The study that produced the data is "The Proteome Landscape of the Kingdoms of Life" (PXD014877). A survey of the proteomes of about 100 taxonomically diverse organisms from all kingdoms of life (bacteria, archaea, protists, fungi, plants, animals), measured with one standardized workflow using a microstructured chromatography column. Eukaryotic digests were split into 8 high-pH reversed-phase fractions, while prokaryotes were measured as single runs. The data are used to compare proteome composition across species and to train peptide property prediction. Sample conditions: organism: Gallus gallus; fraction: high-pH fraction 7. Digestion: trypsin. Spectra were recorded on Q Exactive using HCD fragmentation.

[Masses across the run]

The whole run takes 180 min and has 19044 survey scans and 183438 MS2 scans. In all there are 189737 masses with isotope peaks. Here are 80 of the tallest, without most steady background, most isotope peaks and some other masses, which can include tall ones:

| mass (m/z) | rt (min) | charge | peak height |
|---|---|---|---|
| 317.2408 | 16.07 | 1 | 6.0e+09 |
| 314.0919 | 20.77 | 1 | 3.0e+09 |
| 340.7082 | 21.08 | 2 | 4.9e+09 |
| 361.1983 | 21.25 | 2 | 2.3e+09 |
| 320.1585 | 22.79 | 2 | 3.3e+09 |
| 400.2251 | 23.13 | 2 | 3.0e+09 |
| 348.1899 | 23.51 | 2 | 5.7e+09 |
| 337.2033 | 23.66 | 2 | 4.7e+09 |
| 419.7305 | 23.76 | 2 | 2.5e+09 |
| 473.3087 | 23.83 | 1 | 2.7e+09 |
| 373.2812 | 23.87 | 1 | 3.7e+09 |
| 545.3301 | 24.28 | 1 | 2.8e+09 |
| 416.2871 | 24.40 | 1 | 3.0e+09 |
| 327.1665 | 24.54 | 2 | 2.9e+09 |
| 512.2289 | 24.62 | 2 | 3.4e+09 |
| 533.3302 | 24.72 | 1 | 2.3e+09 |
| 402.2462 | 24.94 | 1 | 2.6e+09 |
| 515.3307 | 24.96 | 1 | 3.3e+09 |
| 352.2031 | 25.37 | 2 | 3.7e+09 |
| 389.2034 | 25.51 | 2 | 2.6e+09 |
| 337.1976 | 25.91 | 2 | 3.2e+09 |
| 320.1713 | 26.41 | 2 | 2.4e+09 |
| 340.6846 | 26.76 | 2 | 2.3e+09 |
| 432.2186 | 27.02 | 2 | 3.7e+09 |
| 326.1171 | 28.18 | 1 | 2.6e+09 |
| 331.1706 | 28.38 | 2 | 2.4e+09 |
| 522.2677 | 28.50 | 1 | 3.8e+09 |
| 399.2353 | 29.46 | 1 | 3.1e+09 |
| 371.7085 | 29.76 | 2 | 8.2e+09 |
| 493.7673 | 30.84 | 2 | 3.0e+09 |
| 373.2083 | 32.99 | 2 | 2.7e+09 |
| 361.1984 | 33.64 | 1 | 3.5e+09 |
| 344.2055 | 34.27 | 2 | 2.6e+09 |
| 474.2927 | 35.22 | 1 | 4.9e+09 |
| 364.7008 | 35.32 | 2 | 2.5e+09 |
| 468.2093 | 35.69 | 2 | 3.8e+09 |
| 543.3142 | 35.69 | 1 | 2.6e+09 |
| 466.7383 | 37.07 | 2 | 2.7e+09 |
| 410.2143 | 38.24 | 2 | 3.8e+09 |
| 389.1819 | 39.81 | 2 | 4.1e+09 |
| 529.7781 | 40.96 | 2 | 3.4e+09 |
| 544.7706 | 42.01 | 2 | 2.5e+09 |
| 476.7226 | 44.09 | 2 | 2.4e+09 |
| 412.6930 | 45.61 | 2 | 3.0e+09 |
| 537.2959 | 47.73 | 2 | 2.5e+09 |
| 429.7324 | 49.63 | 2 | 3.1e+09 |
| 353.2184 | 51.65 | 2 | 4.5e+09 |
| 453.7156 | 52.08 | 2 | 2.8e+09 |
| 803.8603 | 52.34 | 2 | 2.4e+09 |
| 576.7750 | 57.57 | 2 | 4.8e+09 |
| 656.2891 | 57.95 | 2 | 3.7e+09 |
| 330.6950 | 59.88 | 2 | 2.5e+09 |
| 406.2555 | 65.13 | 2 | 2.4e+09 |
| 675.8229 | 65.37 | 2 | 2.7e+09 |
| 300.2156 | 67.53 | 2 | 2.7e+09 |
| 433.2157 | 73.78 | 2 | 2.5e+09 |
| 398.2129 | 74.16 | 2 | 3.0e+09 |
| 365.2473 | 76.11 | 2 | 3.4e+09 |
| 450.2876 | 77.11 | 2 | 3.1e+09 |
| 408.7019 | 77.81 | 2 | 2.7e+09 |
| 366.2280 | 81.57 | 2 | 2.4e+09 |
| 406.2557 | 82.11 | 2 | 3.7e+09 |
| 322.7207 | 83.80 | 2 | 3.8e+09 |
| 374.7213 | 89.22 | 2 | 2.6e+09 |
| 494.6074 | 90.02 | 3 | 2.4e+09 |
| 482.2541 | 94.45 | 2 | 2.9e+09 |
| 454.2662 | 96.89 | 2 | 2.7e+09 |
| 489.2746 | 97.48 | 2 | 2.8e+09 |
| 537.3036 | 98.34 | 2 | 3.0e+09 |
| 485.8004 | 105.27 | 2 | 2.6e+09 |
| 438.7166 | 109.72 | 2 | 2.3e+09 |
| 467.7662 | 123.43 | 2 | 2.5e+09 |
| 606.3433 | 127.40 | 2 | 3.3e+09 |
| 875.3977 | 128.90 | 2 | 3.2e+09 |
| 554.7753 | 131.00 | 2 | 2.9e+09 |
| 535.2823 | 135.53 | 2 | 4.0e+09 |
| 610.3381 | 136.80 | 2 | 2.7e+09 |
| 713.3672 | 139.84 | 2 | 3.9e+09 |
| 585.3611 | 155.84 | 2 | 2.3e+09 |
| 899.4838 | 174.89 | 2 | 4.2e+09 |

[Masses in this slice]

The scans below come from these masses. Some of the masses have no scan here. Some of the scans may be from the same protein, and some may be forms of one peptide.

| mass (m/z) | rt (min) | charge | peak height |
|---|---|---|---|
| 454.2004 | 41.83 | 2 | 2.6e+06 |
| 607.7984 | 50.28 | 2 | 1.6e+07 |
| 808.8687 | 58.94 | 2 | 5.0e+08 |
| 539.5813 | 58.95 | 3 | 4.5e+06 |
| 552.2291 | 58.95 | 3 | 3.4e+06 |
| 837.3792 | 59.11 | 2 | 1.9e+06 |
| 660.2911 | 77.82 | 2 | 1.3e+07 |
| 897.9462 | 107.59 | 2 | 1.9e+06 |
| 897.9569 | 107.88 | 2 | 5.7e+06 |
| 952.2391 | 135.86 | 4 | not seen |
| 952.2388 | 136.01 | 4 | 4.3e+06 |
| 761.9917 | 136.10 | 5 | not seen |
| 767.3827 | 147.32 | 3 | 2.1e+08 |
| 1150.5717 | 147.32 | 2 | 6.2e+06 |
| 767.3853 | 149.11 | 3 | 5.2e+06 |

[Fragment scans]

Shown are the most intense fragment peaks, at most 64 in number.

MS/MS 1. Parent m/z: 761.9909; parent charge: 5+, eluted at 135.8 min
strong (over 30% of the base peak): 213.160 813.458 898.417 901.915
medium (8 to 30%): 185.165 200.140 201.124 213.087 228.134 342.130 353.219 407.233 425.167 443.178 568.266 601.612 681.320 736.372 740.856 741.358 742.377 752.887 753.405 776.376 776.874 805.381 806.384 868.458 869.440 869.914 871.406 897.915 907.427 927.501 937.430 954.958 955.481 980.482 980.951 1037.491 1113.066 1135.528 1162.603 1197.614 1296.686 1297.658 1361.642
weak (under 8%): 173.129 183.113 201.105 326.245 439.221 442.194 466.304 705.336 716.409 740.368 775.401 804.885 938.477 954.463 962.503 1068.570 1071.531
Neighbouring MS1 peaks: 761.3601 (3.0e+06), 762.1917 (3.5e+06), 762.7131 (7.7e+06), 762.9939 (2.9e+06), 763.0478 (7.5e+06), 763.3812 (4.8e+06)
Plausible peptides:
* TVHVMQPLHTLTEGHAAVTSNVPDETLNPSVQNIR (prob. 0.60)
Identified fragments:
716.409,y6
813.458,y7
407.233,y7 2+
927.501,y8
201.124,b2
1113.066,b21 2+
742.377,b21 3+
1162.603,b22 2+
775.401,b22 3+
183.113,b2-H2O
776.376,b7-NH3
173.129,a2

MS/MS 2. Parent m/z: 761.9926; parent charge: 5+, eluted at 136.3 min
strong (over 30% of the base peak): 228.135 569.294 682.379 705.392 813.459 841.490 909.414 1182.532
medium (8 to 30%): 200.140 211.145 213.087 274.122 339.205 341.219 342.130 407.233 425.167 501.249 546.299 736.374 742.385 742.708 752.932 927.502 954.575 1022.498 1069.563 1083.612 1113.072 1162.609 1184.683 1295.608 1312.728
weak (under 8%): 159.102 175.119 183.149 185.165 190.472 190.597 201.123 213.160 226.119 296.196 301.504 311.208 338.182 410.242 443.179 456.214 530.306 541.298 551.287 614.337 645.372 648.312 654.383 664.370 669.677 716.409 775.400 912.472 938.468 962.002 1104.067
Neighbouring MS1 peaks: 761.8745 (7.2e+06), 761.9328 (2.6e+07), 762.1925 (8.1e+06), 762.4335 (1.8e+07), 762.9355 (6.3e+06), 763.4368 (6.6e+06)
Plausible peptides:
* TVHVMQPLHTLTEGHAAVTSNVPDETLNPSVQNIR (prob. 0.90)
Identified fragments:
175.119,y1
530.306,y4
716.409,y6
813.459,y7
407.233,y7 2+
927.502,y8
201.123,b2
338.182,b3
912.472,b17 2+
962.002,b18 2+
1113.072,b21 2+
742.385,b21 3+
1162.609,b22 2+
775.400,b22 3+
1104.067,b21-H2O 2+

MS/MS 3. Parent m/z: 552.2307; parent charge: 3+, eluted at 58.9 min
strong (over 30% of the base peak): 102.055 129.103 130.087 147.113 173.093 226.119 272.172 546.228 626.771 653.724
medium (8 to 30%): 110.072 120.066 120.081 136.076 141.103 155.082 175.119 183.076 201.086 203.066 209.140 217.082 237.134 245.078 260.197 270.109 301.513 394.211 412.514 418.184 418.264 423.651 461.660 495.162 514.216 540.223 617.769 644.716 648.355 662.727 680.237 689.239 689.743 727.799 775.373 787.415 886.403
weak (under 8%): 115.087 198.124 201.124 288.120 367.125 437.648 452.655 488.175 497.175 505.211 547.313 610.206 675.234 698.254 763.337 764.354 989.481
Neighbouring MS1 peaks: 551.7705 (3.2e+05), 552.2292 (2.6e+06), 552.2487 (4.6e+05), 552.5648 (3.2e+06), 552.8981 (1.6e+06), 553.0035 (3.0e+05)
Plausible peptides:
* EASDPQPEDTESALK with a calcium ion in place of two protons (+37.947 Da) (unlocalised) (prob. 0.90)
Identified fragments:
147.113,y1
260.197,y2
418.264,y4
547.313,y5
648.355,y6
514.216,y9 2+
626.771,y11 2+
727.799,y13 2+
201.086,b2
288.120,b3
129.103,y1-H2O
130.087,y1-NH3
201.124,y4-NH3 2+
505.211,y9-H2O 2+
617.769,y11-H2O 2+
183.076,b2-H2O
270.109,b3-H2O
102.055,a1
173.093,a2
546.228,parent-H2O 3+
198.124,internal PQ-CO
203.066,internal SD
217.082,internal DT
226.119,internal PQ

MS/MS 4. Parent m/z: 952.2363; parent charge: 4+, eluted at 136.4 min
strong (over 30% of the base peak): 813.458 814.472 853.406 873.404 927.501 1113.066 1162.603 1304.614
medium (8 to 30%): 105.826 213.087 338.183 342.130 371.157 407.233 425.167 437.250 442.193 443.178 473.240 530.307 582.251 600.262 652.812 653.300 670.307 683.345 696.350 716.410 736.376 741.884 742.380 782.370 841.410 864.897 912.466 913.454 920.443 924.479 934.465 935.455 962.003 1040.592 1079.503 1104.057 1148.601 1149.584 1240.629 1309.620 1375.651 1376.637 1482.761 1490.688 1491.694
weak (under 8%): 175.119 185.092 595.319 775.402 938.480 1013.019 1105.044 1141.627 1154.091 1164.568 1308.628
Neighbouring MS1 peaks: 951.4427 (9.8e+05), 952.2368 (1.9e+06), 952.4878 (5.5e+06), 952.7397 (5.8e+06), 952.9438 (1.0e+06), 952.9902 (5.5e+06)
Same neutral mass as scan 2, at another charge and at about the same time. The peaks in common include scan 2's b22 2+, b22 3+, y1, y4, y6, y7, y7 2+ and y8.
Plausible peptides:
* TVHVMQPLHTLTEGHAAVTSNVPDETLNPSVQNIR (prob. 0.90)
Identified fragments:
175.119,y1
530.307,y4
716.410,y6
813.458,y7
407.233,y7 2+
927.501,y8
1040.592,y9
1141.627,y10
1482.761,y13
741.884,y13 2+
338.183,b3
437.250,b4
696.350,b6
912.466,b17 2+
962.003,b18 2+
1113.066,b21 2+
742.380,b21 3+
1162.603,b22 2+
775.402,b22 3+
1104.057,b21-H2O 2+
1154.091,b22-NH3 2+
185.092,internal PS
213.087,internal PD
342.130,internal PDE
443.178,internal PDET
670.307,internal PDETLN

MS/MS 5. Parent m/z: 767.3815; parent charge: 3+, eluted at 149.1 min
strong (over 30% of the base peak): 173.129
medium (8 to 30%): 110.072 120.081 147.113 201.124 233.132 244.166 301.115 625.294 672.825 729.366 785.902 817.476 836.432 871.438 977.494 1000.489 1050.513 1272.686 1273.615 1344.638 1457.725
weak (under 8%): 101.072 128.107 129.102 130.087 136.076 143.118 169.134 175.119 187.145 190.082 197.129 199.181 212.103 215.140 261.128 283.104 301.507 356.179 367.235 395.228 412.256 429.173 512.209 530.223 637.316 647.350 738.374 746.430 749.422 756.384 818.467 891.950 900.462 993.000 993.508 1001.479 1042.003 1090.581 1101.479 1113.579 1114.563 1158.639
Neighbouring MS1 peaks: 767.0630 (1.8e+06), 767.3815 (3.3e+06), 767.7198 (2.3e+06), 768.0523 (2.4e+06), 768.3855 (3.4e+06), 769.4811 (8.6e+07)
Plausible peptides:
* SIDGQQTIIAC[+57.0215]IESHQFQPK (prob. 0.99)
Identified fragments:
147.113,y1
244.166,y2
647.350,y5
871.438,y7
1000.489,y8
1113.579,y9
1273.615,y10
1344.638,y11
672.825,y11 2+
1457.725,y12
729.366,y12 2+
785.902,y13 2+
836.432,y14 2+
900.462,y15 2+
993.000,y17 2+
1050.513,y18 2+
738.374,y19 3+
201.124,b2
129.102,y1-H2O
130.087,y1-NH3
891.950,y15-NH3 2+
1042.003,y18-NH3 2+
173.129,a2
187.145,internal TI-CO
197.129,internal TI-H2O
215.140,internal TI
301.115,internal DGQ
429.173,internal DGQQ
101.072,imm. Q
110.072,imm. H
120.081,imm. F
993.508,y17 2+ isotope

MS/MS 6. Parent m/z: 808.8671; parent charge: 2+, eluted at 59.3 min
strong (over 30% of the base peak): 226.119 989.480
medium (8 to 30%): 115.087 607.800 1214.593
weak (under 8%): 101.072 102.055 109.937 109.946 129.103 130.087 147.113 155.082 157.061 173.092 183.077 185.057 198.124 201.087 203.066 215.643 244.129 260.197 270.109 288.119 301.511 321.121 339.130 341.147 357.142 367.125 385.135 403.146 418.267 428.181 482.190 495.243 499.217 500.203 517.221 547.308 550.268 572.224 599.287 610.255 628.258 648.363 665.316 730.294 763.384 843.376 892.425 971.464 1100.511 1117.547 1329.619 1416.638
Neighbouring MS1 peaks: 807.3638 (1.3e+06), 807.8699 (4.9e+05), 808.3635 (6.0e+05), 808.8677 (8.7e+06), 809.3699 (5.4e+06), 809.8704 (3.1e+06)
Compared with scan 3, the neutral mass is about 37.95 Da lighter. Recurring here: that scan's b2, b3, y1, y2, y4, y5 and y6. Shifted by that mass, divided by the ion's charge: that scan's y9 2+ to 495.243, y11 2+ to 607.800.
Plausible peptides:
* EASDPQPEDTESALK (prob. 0.99)
Identified fragments:
147.113,y1
260.197,y2
418.267,y4
547.308,y5
648.363,y6
763.384,y7
892.425,y8
989.480,y9
495.243,y9 2+
1117.547,y10
1214.593,y11
607.800,y11 2+
1329.619,y12
665.316,y12 2+
201.087,b2
288.119,b3
403.146,b4
500.203,b5
628.258,b6
129.103,y1-H2O
130.087,y1-NH3
971.464,y9-H2O
1100.511,y10-NH3
550.268,y10-H2O 2+
599.287,y11-NH3 2+
183.077,b2-H2O
270.109,b3-H2O
385.135,b4-H2O
482.190,b5-H2O
102.055,a1
173.092,a2
185.057,internal SD-H2O
198.124,internal PQ-CO
203.066,internal SD
226.119,internal PQ
341.147,internal DPQ
428.181,internal SDPQ
572.224,internal PEDTE
101.072,imm. Q

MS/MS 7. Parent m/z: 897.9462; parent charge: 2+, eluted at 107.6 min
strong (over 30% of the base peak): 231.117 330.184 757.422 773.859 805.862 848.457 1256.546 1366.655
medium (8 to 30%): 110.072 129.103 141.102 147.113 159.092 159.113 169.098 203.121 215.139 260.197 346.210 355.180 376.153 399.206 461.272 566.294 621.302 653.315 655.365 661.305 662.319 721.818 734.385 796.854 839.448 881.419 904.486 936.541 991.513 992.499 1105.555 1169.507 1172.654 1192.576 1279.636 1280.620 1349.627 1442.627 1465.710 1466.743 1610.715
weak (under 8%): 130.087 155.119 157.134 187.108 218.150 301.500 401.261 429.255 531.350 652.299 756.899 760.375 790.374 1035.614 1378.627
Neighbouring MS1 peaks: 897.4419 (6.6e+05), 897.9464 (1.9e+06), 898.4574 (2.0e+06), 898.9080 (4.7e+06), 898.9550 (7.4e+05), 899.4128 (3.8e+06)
Plausible peptides:
* VMVVSSSNSFPSNIQAK (prob. 0.90)
Identified fragments:
147.113,y1
218.150,y2
346.210,y3
757.422,y7
904.486,y8
991.513,y9
1105.555,y10
1192.576,y11
1279.636,y12
1366.655,y13
1465.710,y14
231.117,b2
330.184,b3
429.255,b4
129.103,y1-H2O
130.087,y1-NH3
1349.627,y13-NH3
203.121,a2
401.261,a4

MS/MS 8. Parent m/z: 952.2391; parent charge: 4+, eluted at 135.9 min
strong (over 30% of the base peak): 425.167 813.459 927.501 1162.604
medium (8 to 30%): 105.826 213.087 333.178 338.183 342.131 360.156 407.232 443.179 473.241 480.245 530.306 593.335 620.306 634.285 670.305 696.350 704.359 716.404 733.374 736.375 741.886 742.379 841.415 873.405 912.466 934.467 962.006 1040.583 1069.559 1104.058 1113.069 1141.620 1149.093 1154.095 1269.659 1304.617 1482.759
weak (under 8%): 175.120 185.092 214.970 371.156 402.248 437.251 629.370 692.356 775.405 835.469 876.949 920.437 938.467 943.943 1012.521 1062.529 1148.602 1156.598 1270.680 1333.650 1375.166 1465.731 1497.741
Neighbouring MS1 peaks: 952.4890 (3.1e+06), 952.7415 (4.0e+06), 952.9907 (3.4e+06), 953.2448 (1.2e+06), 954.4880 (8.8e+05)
The same neutral mass as scan 2, in a different charge state and at about the same time. Shared peaks include scan 2's b22 2+, b22 3+, y1, y4, y6, y7, y7 2+ and y8.
Plausible peptides:
* TVHVMQPLHTLTEGHAAVTSNVPDETLNPSVQNIR (prob. 0.99)
Identified fragments:
175.120,y1
402.248,y3
530.306,y4
629.370,y5
716.404,y6
813.459,y7
407.232,y7 2+
927.501,y8
1040.583,y9
1141.620,y10
1270.680,y11
1482.759,y13
741.886,y13 2+
338.183,b3
437.251,b4
696.350,b6
841.415,b15 2+
876.949,b16 2+
912.466,b17 2+
962.006,b18 2+
1012.521,b19 2+
704.359,b20 3+
1113.069,b21 2+
742.379,b21 3+
1162.604,b22 2+
775.405,b22 3+
1465.731,y13-NH3
733.374,y13-NH3 2+
1104.058,b21-H2O 2+
1154.095,b22-NH3 2+
1375.166,b26-NH3 2+
185.092,internal PS
213.087,internal PD
342.131,internal PDE
443.179,internal PDET
670.305,internal PDETLN

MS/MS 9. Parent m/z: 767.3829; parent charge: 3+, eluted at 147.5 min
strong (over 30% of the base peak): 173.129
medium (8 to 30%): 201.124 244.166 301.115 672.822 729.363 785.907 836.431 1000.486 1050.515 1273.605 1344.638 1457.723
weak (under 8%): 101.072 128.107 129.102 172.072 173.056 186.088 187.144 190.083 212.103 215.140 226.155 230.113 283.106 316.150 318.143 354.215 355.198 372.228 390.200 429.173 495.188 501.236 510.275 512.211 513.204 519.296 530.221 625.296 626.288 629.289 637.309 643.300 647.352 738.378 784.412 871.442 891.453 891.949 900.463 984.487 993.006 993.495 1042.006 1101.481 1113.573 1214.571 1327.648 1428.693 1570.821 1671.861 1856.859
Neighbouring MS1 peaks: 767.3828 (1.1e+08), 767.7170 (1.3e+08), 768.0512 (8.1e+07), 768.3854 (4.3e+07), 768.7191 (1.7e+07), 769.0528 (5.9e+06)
Same precursor as scan 5, but 2 min earlier. Recurring here: that scan's y12, y12 2+, y13 2+, y14 2+, y15 2+, y17 2+, y18 2+ and y19 3+.
Plausible peptides:
* SIDGQQTIIAC[+57.0215]IESHQFQPK (prob. 0.99)
Identified fragments:
244.166,y2
372.228,y3
519.296,y4
647.352,y5
784.412,y6
871.442,y7
1000.486,y8
1113.573,y9
1273.605,y10
637.309,y10 2+
1344.638,y11
672.822,y11 2+
1457.723,y12
729.363,y12 2+
1570.821,y13
785.907,y13 2+
1671.861,y14
836.431,y14 2+
900.463,y15 2+
993.006,y17 2+
1050.515,y18 2+
738.378,y19 3+
201.124,b2
316.150,b3
501.236,b5
629.289,b6
129.102,y1-H2O
226.155,y2-H2O
354.215,y3-H2O
355.198,y3-NH3
891.453,y15-H2O 2+
891.949,y15-NH3 2+
984.487,y17-NH3 2+
1042.006,y18-NH3 2+
173.129,a2
173.056,internal DG
186.088,internal GQ
187.144,internal TI-CO
212.103,internal QT-H2O
215.140,internal TI
230.113,internal QT
301.115,internal DGQ
429.173,internal DGQQ
101.072,imm. Q

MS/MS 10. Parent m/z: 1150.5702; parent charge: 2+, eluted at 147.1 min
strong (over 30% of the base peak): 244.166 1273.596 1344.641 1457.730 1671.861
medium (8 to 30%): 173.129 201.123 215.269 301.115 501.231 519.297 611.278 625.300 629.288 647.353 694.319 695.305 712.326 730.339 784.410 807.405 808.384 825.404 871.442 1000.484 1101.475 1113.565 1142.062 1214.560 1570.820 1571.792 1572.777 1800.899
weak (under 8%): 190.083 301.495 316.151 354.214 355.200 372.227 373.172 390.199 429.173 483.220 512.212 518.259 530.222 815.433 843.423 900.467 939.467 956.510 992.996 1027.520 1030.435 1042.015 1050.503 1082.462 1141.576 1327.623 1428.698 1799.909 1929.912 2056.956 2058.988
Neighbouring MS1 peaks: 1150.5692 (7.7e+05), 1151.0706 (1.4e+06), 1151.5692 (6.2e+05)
Same neutral mass as scan 9, at another charge and at about the same time. Shared peaks include that scan's y10, y11, y12, y13, y14, y15 2+, y17 2+ and y18 2+.
Plausible peptides:
* SIDGQQTIIAC[+57.0215]IESHQFQPK (prob. 0.99)
Identified fragments:
244.166,y2
372.227,y3
519.297,y4
647.353,y5
784.410,y6
871.442,y7
1000.484,y8
1113.565,y9
1273.596,y10
1344.641,y11
1457.730,y12
1570.820,y13
1671.861,y14
1799.909,y15
900.467,y15 2+
992.996,y17 2+
1050.503,y18 2+
201.123,b2
316.151,b3
373.172,b4
501.231,b5
629.288,b6
730.339,b7
843.423,b8
956.510,b9
2056.956,b18
354.214,y3-H2O
355.200,y3-NH3
1327.623,y11-NH3
1042.015,y18-NH3 2+
483.220,b5-H2O
611.278,b6-H2O
712.326,b7-H2O
825.404,b8-H2O
939.467,b9-NH3
173.129,a2
1141.576,parent-H2O 2+
1142.062,parent-NH3 2+
301.115,internal DGQ
429.173,internal DGQQ

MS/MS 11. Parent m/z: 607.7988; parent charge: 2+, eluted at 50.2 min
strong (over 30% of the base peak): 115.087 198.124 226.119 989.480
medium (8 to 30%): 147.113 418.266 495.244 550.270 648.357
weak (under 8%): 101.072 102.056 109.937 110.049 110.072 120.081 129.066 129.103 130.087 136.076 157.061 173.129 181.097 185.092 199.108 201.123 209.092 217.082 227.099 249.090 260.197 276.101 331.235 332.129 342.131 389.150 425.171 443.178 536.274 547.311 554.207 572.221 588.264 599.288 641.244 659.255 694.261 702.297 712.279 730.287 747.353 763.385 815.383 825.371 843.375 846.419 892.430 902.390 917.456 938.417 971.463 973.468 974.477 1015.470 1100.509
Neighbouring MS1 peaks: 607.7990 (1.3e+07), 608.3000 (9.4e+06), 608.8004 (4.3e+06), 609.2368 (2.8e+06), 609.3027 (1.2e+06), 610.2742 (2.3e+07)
Against scan 6, the neutral mass is about 402.14 Da lighter. Recurring here: that scan's y2, y4, y5, y6, y7, y8, y9 and y9 2+. Shifted by that mass: that scan's b6 to 226.119 (b2 here).
Plausible peptides:
* PQPEDTESALK (prob. 0.99)
Identified fragments:
147.113,y1
260.197,y2
331.235,y3
418.266,y4
547.311,y5
648.357,y6
763.385,y7
892.430,y8
989.480,y9
495.244,y9 2+
226.119,b2
129.103,y1-H2O
130.087,y1-NH3
971.463,y9-H2O
1100.509,y10-NH3
550.270,y10-H2O 2+
209.092,b2-NH3
198.124,a2
599.288,parent-NH3 2+
217.082,internal DT
342.131,internal PED
443.178,internal PEDT
572.221,internal PEDTE
659.255,internal PEDTES
101.072,imm. Q
102.056,imm. E

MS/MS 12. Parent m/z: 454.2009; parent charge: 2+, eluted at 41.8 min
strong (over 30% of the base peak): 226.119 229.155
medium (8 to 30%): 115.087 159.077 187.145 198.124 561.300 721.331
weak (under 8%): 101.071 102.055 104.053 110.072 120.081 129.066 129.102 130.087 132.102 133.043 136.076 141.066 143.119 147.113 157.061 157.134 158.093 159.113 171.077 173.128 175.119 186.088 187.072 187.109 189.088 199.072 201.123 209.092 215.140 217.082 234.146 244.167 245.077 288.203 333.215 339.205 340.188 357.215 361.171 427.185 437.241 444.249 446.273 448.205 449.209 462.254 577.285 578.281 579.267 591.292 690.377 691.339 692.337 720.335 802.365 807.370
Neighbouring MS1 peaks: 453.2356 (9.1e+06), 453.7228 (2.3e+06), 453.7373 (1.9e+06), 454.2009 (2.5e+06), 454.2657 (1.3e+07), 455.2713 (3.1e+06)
Plausible peptides:
* DAC[+57.0215]DSALR (prob. 0.90)
Identified fragments:
175.119,y1
288.203,y2
446.273,y4
561.300,y5
721.331,y6
361.171,y6 2+
187.072,b2
158.093,y1-NH3
159.077,a2
133.043,imm. C(cam)

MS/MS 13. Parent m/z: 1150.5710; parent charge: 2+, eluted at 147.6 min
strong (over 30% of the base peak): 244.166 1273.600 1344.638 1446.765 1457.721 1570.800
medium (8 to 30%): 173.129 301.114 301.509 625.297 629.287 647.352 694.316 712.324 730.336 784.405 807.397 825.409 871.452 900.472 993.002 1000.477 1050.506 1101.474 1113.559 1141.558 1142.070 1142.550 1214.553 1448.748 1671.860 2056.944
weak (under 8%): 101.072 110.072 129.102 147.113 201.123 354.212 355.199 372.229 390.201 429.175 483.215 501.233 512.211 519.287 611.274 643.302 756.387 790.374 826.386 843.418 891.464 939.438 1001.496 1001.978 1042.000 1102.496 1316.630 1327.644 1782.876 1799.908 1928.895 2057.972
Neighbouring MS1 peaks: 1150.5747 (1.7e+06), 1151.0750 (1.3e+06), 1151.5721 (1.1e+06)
Same neutral mass as scan 9, at another charge and at about the same time. Recurring here: that scan's y10, y11, y12, y13, y14, y15 2+, y17 2+ and y18 2+.
Plausible peptides:
* SIDGQQTIIAC[+57.0215]IESHQFQPK (prob. 0.99)
Identified fragments:
147.113,y1
244.166,y2
372.229,y3
519.287,y4
647.352,y5
784.405,y6
871.452,y7
1000.477,y8
1113.559,y9
1273.600,y10
1344.638,y11
1457.721,y12
1570.800,y13
1671.860,y14
1799.908,y15
900.472,y15 2+
993.002,y17 2+
1050.506,y18 2+
201.123,b2
501.233,b5
629.287,b6
730.336,b7
843.418,b8
1928.895,b17
2056.944,b18
129.102,y1-H2O
354.212,y3-H2O
355.199,y3-NH3
1782.876,y15-NH3
891.464,y15-H2O 2+
1042.000,y18-NH3 2+
483.215,b5-H2O
611.274,b6-H2O
712.324,b7-H2O
825.409,b8-H2O
826.386,b8-NH3
173.129,a2
1141.558,parent-H2O 2+
1142.070,parent-NH3 2+
301.114,internal DGQ
429.175,internal DGQQ
101.072,imm. Q
110.072,imm. H

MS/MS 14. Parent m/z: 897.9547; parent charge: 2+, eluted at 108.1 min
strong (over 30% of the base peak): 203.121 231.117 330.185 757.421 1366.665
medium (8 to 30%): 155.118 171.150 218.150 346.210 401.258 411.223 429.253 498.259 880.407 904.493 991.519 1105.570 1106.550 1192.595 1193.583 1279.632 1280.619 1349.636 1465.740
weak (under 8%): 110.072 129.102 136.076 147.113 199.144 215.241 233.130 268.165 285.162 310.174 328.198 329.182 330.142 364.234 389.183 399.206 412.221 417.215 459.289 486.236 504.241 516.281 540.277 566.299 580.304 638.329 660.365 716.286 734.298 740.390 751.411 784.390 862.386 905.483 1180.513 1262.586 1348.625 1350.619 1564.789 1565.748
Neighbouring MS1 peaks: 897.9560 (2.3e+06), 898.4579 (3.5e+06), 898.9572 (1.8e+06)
The same precursor as scan 7. The peaks in common include that scan's y7, y8, y9, y10, y11, y12, y13 and y14.
Plausible peptides:
* VMVVSSSNSFPSNIQAK (prob. 0.99)
Identified fragments:
147.113,y1
218.150,y2
346.210,y3
459.289,y4
660.365,y6
757.421,y7
904.493,y8
991.519,y9
1105.570,y10
1192.595,y11
1279.632,y12
1366.665,y13
1465.740,y14
1564.789,y15
231.117,b2
330.185,b3
429.253,b4
516.281,b5
129.102,y1-H2O
328.198,y3-H2O
329.182,y3-NH3
740.390,y7-NH3
1262.586,y12-NH3
1349.636,y13-NH3
203.121,a2
401.258,a4
171.150,internal VV-CO
199.144,internal VV
412.221,internal PSNI
417.215,internal MVVS
540.277,internal PSNIQ

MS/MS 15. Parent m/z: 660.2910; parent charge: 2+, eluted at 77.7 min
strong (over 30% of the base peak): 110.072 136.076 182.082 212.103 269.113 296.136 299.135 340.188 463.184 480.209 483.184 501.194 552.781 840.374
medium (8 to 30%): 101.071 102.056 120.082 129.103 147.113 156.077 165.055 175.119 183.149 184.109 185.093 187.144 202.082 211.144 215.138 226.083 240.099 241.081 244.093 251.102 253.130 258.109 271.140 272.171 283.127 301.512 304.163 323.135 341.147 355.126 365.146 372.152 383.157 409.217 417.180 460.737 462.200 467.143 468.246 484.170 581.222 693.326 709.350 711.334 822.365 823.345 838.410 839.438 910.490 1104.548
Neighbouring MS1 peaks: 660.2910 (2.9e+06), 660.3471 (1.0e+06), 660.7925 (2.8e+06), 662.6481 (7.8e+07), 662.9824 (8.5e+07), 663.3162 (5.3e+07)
Plausible peptides:
* QENEPLEPNSY (prob. 0.99)
Identified fragments:
182.082,y1
269.113,y2
383.157,y3
480.209,y4
258.109,b2
372.152,b3
501.194,b4
711.334,b6
840.374,b7
251.102,y2-H2O
365.146,y3-H2O
462.200,y4-H2O
463.184,y4-NH3
240.099,b2-H2O
241.081,b2-NH3
355.126,b3-NH3
483.184,b4-H2O
484.170,b4-NH3
581.222,b5-NH3
693.326,b6-H2O
822.365,b7-H2O
823.345,b7-NH3
101.071,a1
183.149,internal PL-CO
184.109,internal PN-CO
202.082,internal NS
211.144,internal PL
212.103,internal PN
226.083,internal EN-H2O
244.093,internal EN
299.135,internal PNS
323.135,internal NEP-H2O
340.188,internal EPL
341.147,internal NEP
102.056,imm. E
136.076,imm. Y

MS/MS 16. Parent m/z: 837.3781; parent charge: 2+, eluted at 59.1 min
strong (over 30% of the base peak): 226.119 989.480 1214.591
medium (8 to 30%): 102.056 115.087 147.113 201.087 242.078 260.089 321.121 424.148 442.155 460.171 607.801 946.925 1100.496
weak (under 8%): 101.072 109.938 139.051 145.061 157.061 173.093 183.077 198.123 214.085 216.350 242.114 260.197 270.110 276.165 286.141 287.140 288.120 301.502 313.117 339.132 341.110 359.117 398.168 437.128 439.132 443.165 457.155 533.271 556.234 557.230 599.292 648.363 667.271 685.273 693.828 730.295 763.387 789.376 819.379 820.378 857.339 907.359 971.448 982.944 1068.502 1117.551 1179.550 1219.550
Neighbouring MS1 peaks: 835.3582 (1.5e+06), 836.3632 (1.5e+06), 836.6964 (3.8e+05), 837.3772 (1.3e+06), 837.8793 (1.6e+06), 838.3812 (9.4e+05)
Compared with scan 6, the neutral mass is about 57.02 Da heavier. Recurring here: scan 6's y1, y2, y6, y7, y9, y10, y11 and y11 2+. Shifted by that mass, divided by the ion's charge: that scan's b4 to 460.171, b5 to 557.230, b6 to 685.273, y12 2+ to 693.828.
Plausible peptides:
* EASD[+57.0215]PQPEDTESALK (prob. 0.90)
Identified fragments:
147.113,y1
260.197,y2
648.363,y6
763.387,y7
989.480,y9
1117.551,y10
1214.591,y11
607.801,y11 2+
693.828,y12 2+
201.087,b2
288.120,b3
460.171,b4
557.230,b5
685.273,b6
1100.496,y10-NH3
599.292,y11-NH3 2+
183.077,b2-H2O
270.110,b3-H2O
442.155,b4-H2O
667.271,b6-H2O
102.056,a1
173.093,a2
198.123,internal PQ-CO
226.119,internal PQ
242.078,internal SD[+57.0215]-H2O
260.089,internal SD[+57.0215]
398.168,internal D[+57.0215]PQ
101.072,imm. Q

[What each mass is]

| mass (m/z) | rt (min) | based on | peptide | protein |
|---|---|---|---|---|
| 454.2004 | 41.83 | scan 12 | DAC[+57.0215]DSALR | CAPZA1 |
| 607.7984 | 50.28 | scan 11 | PQPEDTESALK | CAPZA1 |
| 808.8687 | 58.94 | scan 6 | EASDPQPEDTESALK | CAPZA1 |
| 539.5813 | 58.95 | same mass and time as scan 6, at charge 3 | EASDPQPEDTESALK | CAPZA1 |
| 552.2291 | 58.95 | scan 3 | EASDPQPEDTESALK with a calcium ion in place of two protons (+37.947 Da) (unlocalised) | CAPZA1 |
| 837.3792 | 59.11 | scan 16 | EASD[+57.0215]PQPEDTESALK | CAPZA1 |
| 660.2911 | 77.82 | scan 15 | QENEPLEPNSY | ELF1 |
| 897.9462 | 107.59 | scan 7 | VMVVSSSNSFPSNIQAK | ELF1 |
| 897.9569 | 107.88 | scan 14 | VMVVSSSNSFPSNIQAK | ELF1 |
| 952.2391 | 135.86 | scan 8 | TVHVMQPLHTLTEGHAAVTSNVPDETLNPSVQNIR | ELF1 |
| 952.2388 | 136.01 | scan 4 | TVHVMQPLHTLTEGHAAVTSNVPDETLNPSVQNIR | ELF1 |
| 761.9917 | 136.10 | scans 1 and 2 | TVHVMQPLHTLTEGHAAVTSNVPDETLNPSVQNIR | ELF1 |
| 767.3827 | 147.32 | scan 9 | SIDGQQTIIAC[+57.0215]IESHQFQPK | CAPZA1 |
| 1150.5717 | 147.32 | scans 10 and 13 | SIDGQQTIIAC[+57.0215]IESHQFQPK | CAPZA1 |
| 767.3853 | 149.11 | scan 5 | SIDGQQTIIAC[+57.0215]IESHQFQPK | CAPZA1 |

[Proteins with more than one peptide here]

- Scans 2, 4, 7, 8, 14 and 15: 3 peptides of E74 like ETS transcription factor 1 (ELF1, A0A8V0XCD1). These scans cover residues 388-422 and 599-626 of its 626 residues. Scan 1 may belong here too.
- Scans 3, 5, 6, 9, 10, 11, 12, 13 and 16: 4 peptides of F-actin-capping protein subunit alpha-1 (CAPZA1, P13127). These scans cover residues 104-118, 122-129 and 147-166 of its 286 residues.